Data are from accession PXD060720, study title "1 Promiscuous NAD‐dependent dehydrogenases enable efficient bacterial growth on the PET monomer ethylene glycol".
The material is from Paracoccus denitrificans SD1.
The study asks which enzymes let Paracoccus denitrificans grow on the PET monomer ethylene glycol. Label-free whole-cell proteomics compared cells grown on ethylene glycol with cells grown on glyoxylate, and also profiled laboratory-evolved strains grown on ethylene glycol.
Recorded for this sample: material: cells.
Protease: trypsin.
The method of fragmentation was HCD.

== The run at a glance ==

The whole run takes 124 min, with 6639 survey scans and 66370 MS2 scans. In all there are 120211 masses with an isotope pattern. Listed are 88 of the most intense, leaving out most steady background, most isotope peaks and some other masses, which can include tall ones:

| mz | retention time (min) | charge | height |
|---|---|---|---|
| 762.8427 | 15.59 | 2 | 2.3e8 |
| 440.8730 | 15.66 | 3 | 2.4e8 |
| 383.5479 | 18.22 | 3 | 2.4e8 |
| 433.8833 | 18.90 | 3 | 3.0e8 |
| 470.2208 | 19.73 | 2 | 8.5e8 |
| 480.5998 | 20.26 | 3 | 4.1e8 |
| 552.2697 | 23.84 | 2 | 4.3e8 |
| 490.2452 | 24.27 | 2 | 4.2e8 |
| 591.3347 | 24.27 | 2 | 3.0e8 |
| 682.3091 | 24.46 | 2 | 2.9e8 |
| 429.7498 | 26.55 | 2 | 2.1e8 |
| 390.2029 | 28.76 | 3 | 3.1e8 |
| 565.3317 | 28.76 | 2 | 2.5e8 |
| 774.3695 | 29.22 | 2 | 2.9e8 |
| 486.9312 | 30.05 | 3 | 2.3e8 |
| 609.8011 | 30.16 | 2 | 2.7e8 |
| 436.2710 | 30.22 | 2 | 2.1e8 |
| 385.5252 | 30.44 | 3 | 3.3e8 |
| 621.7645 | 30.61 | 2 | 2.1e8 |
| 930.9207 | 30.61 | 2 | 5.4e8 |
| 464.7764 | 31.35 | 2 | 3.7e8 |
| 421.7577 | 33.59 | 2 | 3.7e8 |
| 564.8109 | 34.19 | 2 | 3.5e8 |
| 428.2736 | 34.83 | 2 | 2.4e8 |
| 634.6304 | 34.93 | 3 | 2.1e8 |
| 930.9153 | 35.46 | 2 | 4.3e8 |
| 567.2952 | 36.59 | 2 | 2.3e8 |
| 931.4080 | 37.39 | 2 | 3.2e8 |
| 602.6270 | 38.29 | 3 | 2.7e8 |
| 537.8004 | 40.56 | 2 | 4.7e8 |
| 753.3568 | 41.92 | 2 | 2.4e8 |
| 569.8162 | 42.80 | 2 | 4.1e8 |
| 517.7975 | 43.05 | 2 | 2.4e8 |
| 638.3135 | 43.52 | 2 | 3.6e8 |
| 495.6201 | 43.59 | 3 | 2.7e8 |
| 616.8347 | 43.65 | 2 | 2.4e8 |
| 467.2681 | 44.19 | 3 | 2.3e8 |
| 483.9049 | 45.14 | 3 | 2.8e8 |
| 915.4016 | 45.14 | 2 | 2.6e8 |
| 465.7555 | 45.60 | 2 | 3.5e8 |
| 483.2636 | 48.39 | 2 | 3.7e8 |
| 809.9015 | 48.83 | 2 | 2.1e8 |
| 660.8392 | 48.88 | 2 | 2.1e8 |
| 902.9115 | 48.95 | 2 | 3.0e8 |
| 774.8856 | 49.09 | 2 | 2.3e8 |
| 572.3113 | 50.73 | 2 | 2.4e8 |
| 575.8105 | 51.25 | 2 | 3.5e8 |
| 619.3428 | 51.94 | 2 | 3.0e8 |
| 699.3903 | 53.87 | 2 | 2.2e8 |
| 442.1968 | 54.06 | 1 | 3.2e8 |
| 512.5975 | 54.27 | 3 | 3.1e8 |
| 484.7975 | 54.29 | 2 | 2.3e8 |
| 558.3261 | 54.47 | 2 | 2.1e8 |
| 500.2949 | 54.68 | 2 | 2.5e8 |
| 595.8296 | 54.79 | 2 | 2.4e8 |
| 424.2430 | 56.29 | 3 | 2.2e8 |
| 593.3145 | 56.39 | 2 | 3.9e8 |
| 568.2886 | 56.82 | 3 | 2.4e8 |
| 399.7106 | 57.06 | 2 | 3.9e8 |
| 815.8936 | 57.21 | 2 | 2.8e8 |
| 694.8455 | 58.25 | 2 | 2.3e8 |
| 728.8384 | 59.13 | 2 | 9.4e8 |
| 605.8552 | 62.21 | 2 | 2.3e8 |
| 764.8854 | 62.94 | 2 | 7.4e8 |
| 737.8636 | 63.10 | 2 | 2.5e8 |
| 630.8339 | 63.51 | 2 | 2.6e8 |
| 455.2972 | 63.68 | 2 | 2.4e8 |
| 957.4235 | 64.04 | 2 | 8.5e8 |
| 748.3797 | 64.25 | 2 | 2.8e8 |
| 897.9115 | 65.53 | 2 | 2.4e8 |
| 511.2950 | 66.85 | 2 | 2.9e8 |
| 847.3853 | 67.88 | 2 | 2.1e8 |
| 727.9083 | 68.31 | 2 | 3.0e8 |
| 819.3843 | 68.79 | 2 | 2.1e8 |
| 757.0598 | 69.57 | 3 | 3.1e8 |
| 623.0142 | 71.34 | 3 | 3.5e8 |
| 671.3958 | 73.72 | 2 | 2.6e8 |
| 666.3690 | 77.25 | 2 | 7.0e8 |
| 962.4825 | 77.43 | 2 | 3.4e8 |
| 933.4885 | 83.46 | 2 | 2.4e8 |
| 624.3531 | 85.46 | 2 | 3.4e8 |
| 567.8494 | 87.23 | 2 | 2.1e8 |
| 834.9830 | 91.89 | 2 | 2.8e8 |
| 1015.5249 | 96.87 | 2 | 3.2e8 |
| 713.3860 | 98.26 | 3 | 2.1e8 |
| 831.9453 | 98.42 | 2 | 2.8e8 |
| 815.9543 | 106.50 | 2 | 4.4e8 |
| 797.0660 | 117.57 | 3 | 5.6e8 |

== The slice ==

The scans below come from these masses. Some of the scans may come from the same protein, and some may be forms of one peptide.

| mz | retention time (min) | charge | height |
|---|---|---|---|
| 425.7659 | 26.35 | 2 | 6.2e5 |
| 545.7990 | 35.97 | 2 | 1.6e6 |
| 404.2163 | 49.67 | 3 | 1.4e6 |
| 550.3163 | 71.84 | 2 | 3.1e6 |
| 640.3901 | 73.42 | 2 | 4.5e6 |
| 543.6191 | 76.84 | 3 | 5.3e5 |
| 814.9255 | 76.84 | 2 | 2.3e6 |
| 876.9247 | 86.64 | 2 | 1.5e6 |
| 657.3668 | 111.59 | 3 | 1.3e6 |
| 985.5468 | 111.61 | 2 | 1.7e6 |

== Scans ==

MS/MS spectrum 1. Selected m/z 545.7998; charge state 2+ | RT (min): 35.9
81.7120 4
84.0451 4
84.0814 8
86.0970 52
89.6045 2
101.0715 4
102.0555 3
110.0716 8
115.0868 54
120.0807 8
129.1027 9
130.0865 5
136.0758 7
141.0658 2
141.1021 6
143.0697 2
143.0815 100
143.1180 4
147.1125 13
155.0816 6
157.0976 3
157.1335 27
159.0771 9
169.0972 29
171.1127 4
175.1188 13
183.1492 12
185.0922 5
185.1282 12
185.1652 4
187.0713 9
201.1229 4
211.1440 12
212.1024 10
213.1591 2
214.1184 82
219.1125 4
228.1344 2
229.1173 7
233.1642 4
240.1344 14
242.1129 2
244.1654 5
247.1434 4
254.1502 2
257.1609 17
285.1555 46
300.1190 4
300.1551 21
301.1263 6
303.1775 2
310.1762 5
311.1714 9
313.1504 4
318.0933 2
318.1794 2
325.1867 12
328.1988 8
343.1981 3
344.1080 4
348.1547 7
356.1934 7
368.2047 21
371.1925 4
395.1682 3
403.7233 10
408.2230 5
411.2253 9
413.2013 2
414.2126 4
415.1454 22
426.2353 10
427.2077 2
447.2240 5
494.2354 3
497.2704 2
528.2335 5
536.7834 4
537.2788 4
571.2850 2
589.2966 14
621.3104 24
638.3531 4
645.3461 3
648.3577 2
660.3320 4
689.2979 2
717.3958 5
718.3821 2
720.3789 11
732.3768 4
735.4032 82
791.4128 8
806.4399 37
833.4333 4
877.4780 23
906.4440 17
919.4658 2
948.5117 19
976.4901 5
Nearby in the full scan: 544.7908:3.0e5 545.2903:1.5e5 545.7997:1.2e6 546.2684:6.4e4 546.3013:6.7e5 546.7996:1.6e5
Peak assignments: none
Hits: unidentified

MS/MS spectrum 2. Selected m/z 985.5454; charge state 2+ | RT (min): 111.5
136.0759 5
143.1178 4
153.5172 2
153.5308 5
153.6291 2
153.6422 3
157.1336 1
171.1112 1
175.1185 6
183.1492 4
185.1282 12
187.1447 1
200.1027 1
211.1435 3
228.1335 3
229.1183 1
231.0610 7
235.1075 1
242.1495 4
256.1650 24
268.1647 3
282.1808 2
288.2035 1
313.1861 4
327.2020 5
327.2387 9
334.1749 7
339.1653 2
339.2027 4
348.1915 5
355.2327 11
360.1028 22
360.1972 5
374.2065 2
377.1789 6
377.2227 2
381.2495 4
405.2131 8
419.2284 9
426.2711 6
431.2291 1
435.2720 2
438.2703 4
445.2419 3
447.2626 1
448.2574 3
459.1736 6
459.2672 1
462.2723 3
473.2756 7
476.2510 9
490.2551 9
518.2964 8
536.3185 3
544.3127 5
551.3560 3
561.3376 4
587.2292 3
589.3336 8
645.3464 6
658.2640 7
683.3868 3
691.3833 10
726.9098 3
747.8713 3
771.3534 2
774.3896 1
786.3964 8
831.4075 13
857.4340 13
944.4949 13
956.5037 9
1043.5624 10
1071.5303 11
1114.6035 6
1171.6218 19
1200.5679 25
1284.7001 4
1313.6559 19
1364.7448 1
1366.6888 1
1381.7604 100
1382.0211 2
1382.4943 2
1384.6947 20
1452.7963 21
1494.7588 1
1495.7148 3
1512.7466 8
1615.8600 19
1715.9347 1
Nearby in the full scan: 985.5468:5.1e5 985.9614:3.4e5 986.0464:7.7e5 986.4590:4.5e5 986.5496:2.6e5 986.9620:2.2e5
Peak assignments:
  136.0759 immonium Y
  143.1178 internal AV-CO
  157.1336 a2
  171.1112 internal AV
  175.1185 y1
  183.1492 internal PI-CO
  185.1282 b2
  211.1435 internal PI
  228.1335 internal GAV
  235.1075 internal YA
  242.1495 internal AAV
  256.1650 b3
  268.1647 internal PIG
  282.1808 internal API
  327.2387 a4
  334.1749 internal AVY
  339.2027 internal APIG
  355.2327 b4
  360.1972 y4
  405.2131 internal AAVY
  431.2291 internal VYAP
  438.2703 internal PIGAV
  445.2419 internal YAPI
  459.2672 y5
  518.2964 b5
  551.3560 internal PIGAVI
  561.3376 a6
  589.3336 b6
  645.3464 y6
  691.3833 y14++
  774.3896 y7
  831.4075 y8
  944.4949 y9
  1043.5624 y10
  1114.6035 y11
  1171.6218 y12
  1284.7001 y13
  1381.7604 y14
  1452.7963 y15
  1615.8600 y16
Hits:
1. LAAVYAPIGAVIGEWVGGAR [99%]
From: Binding-protein-dependent transport systems inner membrane component (Pden_0033, A1AY06)

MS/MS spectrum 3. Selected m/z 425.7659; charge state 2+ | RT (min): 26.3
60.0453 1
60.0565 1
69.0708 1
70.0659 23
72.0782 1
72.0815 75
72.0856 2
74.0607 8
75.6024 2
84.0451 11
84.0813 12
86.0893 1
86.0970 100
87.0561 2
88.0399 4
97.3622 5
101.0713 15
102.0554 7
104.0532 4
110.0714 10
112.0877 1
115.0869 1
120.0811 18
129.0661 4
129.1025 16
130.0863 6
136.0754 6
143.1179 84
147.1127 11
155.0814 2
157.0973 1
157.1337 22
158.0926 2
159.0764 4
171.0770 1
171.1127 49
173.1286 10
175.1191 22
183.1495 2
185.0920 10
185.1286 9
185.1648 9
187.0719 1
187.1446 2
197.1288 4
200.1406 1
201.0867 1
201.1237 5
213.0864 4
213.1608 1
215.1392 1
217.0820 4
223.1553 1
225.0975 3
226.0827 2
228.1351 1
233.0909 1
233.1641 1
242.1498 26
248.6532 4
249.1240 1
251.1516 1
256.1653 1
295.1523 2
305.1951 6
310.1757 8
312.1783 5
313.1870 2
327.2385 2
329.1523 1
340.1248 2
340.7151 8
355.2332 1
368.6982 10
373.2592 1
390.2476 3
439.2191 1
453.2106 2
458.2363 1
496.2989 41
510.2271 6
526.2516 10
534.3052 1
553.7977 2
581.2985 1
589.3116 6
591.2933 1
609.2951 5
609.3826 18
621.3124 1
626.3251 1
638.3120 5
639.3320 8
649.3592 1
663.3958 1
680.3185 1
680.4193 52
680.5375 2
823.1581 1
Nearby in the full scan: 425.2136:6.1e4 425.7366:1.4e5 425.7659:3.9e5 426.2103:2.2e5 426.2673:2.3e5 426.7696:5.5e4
Peak assignments:
  72.0815 immonium V
  86.0970 immonium L/I
  110.0714 immonium H
  112.0877 immonium R-NH3
  143.1179 a2
  157.1337 internal AI-CO
  158.0926 y1-NH3
  171.1127 b2
  175.1191 y1
  185.1286 internal AI
  223.1553 internal LH-CO
  242.1498 b3
  248.6532 y4++
  251.1516 internal LH
  256.1653 internal AIA
  295.1523 y2-NH3
  305.1951 y5++
  312.1783 y2
  327.2385 a4
  340.7151 y6++
  355.2332 b4
  390.2476 y7++
  496.2989 y4
  609.3826 y5
  663.3958 y6-NH3
  680.4193 y6
Hits:
1. AVAIALHR [99%]
From: Binding-protein-dependent transport systems inner membrane component (Pden_0033, A1AY06)

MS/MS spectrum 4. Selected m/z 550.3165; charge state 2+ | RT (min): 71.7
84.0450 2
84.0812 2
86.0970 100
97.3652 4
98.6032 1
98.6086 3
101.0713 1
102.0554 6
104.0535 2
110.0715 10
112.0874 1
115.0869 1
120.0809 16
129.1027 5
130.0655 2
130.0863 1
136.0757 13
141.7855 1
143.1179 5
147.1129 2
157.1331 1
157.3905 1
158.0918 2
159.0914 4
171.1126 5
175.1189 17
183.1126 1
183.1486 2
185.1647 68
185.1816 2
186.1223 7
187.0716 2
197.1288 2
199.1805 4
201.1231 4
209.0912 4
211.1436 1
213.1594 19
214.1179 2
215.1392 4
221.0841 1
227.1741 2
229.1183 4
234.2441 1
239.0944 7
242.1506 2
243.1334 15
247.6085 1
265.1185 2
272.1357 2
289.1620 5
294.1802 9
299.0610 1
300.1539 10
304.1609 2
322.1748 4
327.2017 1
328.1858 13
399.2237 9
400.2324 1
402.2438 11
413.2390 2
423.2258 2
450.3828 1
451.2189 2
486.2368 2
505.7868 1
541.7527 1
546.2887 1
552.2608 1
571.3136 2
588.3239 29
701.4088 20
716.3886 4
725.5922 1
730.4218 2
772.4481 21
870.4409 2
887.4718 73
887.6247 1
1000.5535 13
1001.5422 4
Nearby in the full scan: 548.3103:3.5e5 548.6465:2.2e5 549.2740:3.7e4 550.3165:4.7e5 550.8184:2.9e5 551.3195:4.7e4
Peak assignments:
  86.0970 immonium L/I
  112.0874 immonium R-NH3
  158.0918 y1-NH3
  159.0914 immonium W
  175.1189 y1
  185.1647 a2
  187.0716 internal DA
  201.1231 internal LD-CO
  213.1594 b2
  229.1183 internal LD
  272.1357 y2-NH3
  289.1620 y2
  300.1539 internal LDA
  328.1858 b3
  399.2237 b4
  402.2438 y3
  413.2390 internal LDAL
  486.2368 internal DALW
  588.3239 y4
  701.4088 y5
  772.4481 y6
  870.4409 y7-NH3
  887.4718 y7
  1000.5535 y8
Hits:
1. VLDALWLNR [99%]
From: Binding-protein-dependent transport systems inner membrane component (Pden_0033, A1AY06)

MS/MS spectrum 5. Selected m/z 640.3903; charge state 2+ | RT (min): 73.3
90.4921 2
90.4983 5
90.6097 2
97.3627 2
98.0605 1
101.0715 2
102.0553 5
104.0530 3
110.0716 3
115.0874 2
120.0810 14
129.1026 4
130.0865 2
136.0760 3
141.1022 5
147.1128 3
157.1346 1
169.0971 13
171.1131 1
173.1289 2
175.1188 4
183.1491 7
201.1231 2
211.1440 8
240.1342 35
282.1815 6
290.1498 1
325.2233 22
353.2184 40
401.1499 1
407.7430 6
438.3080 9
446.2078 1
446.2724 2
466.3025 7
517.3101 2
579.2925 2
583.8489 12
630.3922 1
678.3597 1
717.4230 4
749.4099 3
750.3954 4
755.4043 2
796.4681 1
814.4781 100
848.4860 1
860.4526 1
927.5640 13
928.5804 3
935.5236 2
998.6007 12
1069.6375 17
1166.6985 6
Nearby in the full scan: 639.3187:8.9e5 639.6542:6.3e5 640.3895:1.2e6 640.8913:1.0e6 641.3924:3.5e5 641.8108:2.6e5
Peak assignments:
  141.1022 internal PA-CO
  169.0971 internal PA
  171.1131 internal GL
  173.1289 internal SL-CO
  175.1188 y1
  183.1491 a2
  201.1231 internal SL
  211.1440 b2
  240.1342 internal PAA
  282.1815 b3
  325.2233 a4
  353.2184 b4
  407.7430 y8++
  438.3080 a5
  446.2724 y4
  466.3025 b5
  517.3101 y5
  583.8489 y12++
  630.3922 y6
  717.4230 y7
  796.4681 y8-H2O
  814.4781 y8
  927.5640 y9
  998.6007 y10
  1069.6375 y11
  1166.6985 y12
Hits:
1. IPAALPSLATGLR [99%]
From: Binding-protein-dependent transport systems inner membrane component (Pden_0033, A1AY06)

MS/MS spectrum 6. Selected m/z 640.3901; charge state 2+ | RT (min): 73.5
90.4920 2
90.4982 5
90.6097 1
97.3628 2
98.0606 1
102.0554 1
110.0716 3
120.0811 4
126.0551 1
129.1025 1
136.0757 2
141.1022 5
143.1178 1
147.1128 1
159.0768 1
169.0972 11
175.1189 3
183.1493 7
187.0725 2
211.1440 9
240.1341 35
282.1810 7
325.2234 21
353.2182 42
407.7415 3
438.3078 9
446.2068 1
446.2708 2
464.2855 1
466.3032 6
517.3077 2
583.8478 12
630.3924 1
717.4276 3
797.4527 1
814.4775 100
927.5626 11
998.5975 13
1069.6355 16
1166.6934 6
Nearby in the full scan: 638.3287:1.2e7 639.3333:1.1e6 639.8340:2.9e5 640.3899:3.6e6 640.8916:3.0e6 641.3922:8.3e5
Same precursor as scan 5 and at about the same time. The peaks in common include that scan's y7, y8, y8++, y9, y10, y11, y12 and y12++.
Peak assignments:
  141.1022 internal PA-CO
  159.0768 internal TG
  169.0972 internal PA
  175.1189 y1
  183.1493 a2
  211.1440 b2
  240.1341 internal PAA
  282.1810 b3
  325.2234 a4
  353.2182 b4
  407.7415 y8++
  438.3078 a5
  446.2708 y4
  464.2855 y9++
  466.3032 b5
  517.3077 y5
  583.8478 y12++
  630.3924 y6
  717.4276 y7
  797.4527 y8-NH3
  814.4775 y8
  927.5626 y9
  998.5975 y10
  1069.6355 y11
  1166.6934 y12
Hits:
1. IPAALPSLATGLR [99%]
From: Binding-protein-dependent transport systems inner membrane component (Pden_0033, A1AY06)

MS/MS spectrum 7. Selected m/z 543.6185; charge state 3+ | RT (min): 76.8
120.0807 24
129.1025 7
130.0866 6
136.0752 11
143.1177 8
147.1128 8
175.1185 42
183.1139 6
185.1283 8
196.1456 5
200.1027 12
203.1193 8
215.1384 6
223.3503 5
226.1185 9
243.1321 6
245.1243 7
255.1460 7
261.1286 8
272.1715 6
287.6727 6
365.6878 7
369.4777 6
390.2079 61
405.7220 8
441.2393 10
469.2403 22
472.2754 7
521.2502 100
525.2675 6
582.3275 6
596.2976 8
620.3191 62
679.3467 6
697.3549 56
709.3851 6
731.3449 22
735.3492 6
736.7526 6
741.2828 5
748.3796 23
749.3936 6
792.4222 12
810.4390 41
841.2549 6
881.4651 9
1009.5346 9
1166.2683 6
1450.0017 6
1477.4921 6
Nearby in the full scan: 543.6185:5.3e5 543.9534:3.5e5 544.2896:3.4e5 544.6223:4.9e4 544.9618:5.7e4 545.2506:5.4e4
Peak assignments:
  175.1185 y1
  185.1283 internal AL
  200.1027 internal QA
  226.1185 internal PQ
  245.1243 y2-NH3
  261.1286 y5++
  365.6878 y7-H2O++
  390.2079 y4
  469.2403 b5
  521.2502 y5
  582.3275 b6
  620.3191 y6
  679.3467 b7-H2O
  697.3549 b7
  731.3449 y7-NH3
  748.3796 y7
  792.4222 b8-H2O
  810.4390 b8
  881.4651 b9
  1009.5346 b10
Hits:
1. TPQAALDLAQVMGASR [98%]
From: Binding-protein-dependent transport systems inner membrane component (Pden_0033, A1AY06)

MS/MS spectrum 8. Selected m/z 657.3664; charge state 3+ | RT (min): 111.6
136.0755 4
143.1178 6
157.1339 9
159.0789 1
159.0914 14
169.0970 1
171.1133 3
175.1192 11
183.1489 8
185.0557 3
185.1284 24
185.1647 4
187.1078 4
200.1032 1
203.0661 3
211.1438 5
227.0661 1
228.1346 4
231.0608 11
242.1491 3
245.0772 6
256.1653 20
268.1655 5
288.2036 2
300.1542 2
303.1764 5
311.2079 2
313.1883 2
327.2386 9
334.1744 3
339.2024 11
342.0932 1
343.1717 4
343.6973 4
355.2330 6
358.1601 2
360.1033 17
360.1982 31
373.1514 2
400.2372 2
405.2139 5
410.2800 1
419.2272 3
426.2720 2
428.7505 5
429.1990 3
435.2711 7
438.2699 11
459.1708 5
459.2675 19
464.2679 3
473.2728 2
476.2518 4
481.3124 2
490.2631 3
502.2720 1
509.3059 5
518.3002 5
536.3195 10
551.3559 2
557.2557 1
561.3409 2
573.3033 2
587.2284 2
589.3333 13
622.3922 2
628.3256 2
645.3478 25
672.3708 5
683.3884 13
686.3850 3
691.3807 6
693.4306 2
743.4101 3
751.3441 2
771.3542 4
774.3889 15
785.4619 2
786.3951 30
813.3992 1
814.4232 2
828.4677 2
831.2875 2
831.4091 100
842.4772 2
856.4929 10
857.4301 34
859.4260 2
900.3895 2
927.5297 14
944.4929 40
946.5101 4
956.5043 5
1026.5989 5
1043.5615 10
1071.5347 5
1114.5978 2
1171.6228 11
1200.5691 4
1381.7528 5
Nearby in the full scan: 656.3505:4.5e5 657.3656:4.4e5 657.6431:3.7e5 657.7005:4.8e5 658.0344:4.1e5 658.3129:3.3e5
The same neutral mass as scan 2, at another charge and at about the same time. Recurring here: scan 2's y7, y8, y9, y10, y11, y12, y14 and y14++.
Peak assignments:
  136.0755 immonium Y
  143.1178 internal AV-CO
  157.1339 a2
  159.0914 immonium W
  169.0970 internal AP
  171.1133 internal AV
  175.1192 y1
  183.1489 internal PI-CO
  185.1284 b2
  211.1438 internal PI
  228.1346 internal GAV
  242.1491 internal AAV
  256.1653 b3
  268.1655 internal PIG
  300.1542 internal IGE
  303.1764 y3
  327.2386 a4
  334.1744 internal AVY
  339.2024 internal APIG
  343.1717 y4-NH3
  355.2330 b4
  360.1982 y4
  373.1514 internal GEW
  405.2139 internal AAVY
  438.2699 internal PIGAV
  459.2675 y5
  518.3002 b5
  551.3559 internal PIGAVI
  561.3409 a6
  589.3333 b6
  628.3256 y6-NH3
  645.3478 y6
  686.3850 b7
  691.3807 y14++
  774.3889 y7
  813.3992 y8-H2O
  831.4091 y8
  856.4929 b9
  927.5297 b10
  944.4929 y9
  1026.5989 b11
  1043.5615 y10
  1114.5978 y11
  1171.6228 y12
  1381.7528 y14
Hits:
1. LAAVYAPIGAVIGEWVGGAR [99%]
From: Binding-protein-dependent transport systems inner membrane component (Pden_0033, A1AY06)

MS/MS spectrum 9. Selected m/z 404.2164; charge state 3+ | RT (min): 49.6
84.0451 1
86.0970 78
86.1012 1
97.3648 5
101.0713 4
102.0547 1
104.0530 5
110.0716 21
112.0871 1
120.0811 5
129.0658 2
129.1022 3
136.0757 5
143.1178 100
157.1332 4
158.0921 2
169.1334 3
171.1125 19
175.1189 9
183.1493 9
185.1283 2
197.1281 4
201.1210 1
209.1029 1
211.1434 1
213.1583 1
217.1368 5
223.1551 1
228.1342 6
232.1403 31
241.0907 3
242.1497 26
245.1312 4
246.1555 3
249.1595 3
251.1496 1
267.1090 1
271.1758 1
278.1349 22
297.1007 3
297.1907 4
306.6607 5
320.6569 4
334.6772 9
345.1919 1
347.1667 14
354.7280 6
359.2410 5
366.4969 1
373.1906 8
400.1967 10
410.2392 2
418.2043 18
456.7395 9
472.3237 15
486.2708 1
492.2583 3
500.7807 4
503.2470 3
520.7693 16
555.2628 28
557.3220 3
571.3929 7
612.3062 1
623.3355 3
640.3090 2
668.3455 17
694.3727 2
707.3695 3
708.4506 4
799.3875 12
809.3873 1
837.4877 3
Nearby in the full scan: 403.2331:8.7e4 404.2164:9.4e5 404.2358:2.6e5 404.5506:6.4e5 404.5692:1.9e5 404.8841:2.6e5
Peak assignments:
  86.0970 immonium L/I
  101.0713 internal GA-CO
  104.0530 immonium M
  110.0716 immonium H
  112.0871 immonium R-NH3
  129.0658 internal GA
  143.1178 a2
  157.1332 internal AL-CO
  158.0921 y1-NH3
  171.1125 b2
  175.1189 y1
  185.1283 internal AL
  209.1029 internal HA
  217.1368 internal LM-CO
  223.1551 internal IH-CO
  228.1342 b3
  232.1403 y2
  242.1497 internal LGA
  245.1312 internal LM
  251.1496 internal IH
  278.1349 y5++
  334.6772 y6++
  347.1667 y3
  373.1906 internal GALM
  400.1967 y7++
  418.2043 y4
  456.7395 y8++
  492.2583 y9++
  520.7693 y10++
  555.2628 y5
  668.3455 y6
  799.3875 y7
Hits:
1. GLGALMIHAN[Deamidated]GR [99%]
From: Binding-protein-dependent transport systems inner membrane component (Pden_0033, A1AY06)

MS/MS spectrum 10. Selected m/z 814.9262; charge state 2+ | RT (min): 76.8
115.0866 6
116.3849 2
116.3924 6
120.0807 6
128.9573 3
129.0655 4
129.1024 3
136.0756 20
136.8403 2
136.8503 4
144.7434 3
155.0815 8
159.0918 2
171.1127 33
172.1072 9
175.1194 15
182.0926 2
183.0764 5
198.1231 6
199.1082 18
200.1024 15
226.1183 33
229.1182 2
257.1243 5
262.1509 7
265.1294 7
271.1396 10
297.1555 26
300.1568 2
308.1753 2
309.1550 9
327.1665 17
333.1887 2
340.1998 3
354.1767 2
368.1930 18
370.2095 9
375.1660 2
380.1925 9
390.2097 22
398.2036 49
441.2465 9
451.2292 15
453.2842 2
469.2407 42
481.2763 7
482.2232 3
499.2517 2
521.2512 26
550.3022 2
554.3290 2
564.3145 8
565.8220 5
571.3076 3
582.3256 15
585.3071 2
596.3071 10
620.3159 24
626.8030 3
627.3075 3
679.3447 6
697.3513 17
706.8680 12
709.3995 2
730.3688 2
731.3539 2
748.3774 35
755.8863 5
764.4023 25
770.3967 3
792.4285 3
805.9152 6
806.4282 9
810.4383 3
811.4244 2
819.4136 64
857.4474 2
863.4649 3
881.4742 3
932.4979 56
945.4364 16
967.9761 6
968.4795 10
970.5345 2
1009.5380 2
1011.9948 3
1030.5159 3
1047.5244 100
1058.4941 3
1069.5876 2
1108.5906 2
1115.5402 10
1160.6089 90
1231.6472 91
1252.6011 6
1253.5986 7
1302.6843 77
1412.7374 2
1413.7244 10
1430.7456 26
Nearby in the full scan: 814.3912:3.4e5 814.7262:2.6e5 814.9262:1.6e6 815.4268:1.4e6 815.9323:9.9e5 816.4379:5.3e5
Same neutral mass as scan 7, at another charge and at about the same time. Recurring here: that scan's b8, b9, b10, y1, y4, y5, y6 and y7.
Peak assignments:
  129.0655 internal GA
  171.1127 a2
  172.1072 internal QA-CO
  175.1194 y1
  198.1231 internal PQ-CO
  199.1082 b2
  200.1024 internal QA
  226.1183 internal PQ
  229.1182 internal LD
  262.1509 y2
  271.1396 internal QAA
  297.1555 internal PQA
  300.1568 internal ALD
  309.1550 b3-H2O
  327.1665 b3
  333.1887 y3
  368.1930 internal PQAA
  370.2095 a4
  380.1925 b4-H2O
  390.2097 y4
  398.2036 b4
  441.2465 a5
  451.2292 b5-H2O
  469.2407 b5
  481.2763 internal PQAAL
  521.2512 y5
  554.3290 a6
  564.3145 b6-H2O
  582.3256 b6
  596.3071 internal PQAALD
  620.3159 y6
  679.3447 b7-H2O
  697.3513 b7
  706.8680 y14-H2O++
  730.3688 y7-H2O
  731.3539 y7-NH3
  748.3774 y7
  755.8863 y15-NH3++
  764.4023 y15++
  792.4285 b8-H2O
  805.9152 precursor-H2O++
  810.4383 b8
  819.4136 y8
  863.4649 b9-H2O
  881.4742 b9
  932.4979 y9
  1009.5380 b10
  1047.5244 y10
  1108.5906 b11
  1160.6089 y11
  1231.6472 y12
  1302.6843 y13
  1412.7374 y14-H2O
  1413.7244 y14-NH3
  1430.7456 y14
Hits:
1. TPQAALDLAQVMGASR [99%]
From: Binding-protein-dependent transport systems inner membrane component (Pden_0033, A1AY06)

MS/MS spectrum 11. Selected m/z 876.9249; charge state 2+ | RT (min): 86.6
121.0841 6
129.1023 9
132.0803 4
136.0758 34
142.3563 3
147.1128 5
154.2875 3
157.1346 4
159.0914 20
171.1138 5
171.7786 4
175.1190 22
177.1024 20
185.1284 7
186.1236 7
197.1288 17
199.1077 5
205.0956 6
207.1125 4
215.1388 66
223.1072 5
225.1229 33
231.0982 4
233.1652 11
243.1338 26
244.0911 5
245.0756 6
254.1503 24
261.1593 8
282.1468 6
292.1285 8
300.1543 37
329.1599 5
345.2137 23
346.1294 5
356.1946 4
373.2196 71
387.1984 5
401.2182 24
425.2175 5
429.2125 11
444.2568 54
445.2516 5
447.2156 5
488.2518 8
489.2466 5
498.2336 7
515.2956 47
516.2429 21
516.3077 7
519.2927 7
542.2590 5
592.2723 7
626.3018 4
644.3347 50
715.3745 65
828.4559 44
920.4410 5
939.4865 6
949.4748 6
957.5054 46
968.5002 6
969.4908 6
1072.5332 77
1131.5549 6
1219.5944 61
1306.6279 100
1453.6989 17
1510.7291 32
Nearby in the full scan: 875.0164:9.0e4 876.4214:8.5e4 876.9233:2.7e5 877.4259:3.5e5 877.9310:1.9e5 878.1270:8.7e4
Peak assignments:
  157.1346 internal LA-CO
  171.1138 internal LG
  175.1190 y1
  177.1024 internal GF-CO
  185.1284 internal LA
  199.1077 internal PT
  205.0956 internal GF
  215.1388 a2
  225.1229 b2-H2O
  243.1338 b2
  245.0756 internal DE
  282.1468 b3-H2O
  292.1285 internal GFS
  300.1543 b3
  356.1946 y3-NH3
  373.2196 y3
  429.2125 b4-H2O
  444.2568 y4
  515.2956 y5
  516.2429 b5-H2O
  644.3347 y6
  715.3745 y7
  828.4559 y8
  939.4865 y9-H2O
  957.5054 y9
  1072.5332 y10
  1219.5944 y11
  1306.6279 y12
  1453.6989 y13
  1510.7291 y14
Hits:
1. ELGFSFDELAEAAPTR [99%]
From: Histone family protein nucleoid-structuring protein H-NS (Pden_1545, A1B2A1)

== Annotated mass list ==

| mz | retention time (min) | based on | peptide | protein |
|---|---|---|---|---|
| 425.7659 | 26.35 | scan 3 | AVAIALHR | Binding-protein-dependent transport systems inner membrane component (A1AY06) |
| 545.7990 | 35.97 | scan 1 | unlabelled | - |
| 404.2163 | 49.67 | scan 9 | GLGALMIHAN[Deamidated]GR | Binding-protein-dependent transport systems inner membrane component (A1AY06) |
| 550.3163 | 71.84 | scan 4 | VLDALWLNR | Binding-protein-dependent transport systems inner membrane component (A1AY06) |
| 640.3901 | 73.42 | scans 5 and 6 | IPAALPSLATGLR | Binding-protein-dependent transport systems inner membrane component (A1AY06) |
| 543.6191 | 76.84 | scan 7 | TPQAALDLAQVMGASR | Binding-protein-dependent transport systems inner membrane component (A1AY06) |
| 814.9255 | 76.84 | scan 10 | TPQAALDLAQVMGASR | Binding-protein-dependent transport systems inner membrane component (A1AY06) |
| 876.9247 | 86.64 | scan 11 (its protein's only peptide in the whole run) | ELGFSFDELAEAAPTR | Histone family protein nucleoid-structuring protein H-NS (A1B2A1) (rests on one peptide) |
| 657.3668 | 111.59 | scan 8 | LAAVYAPIGAVIGEWVGGAR | Binding-protein-dependent transport systems inner membrane component (A1AY06) |
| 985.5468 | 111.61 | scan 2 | LAAVYAPIGAVIGEWVGGAR | Binding-protein-dependent transport systems inner membrane component (A1AY06) |

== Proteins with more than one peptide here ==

- Scans 2, 3, 4, 5, 6, 7, 8, 9 and 10: 6 peptides of Binding-protein-dependent transport systems inner membrane component (Pden_0033, A1AY06). These scans cover residues 35-43, 138-153, 162-206 and 229-236 of its 243 residues.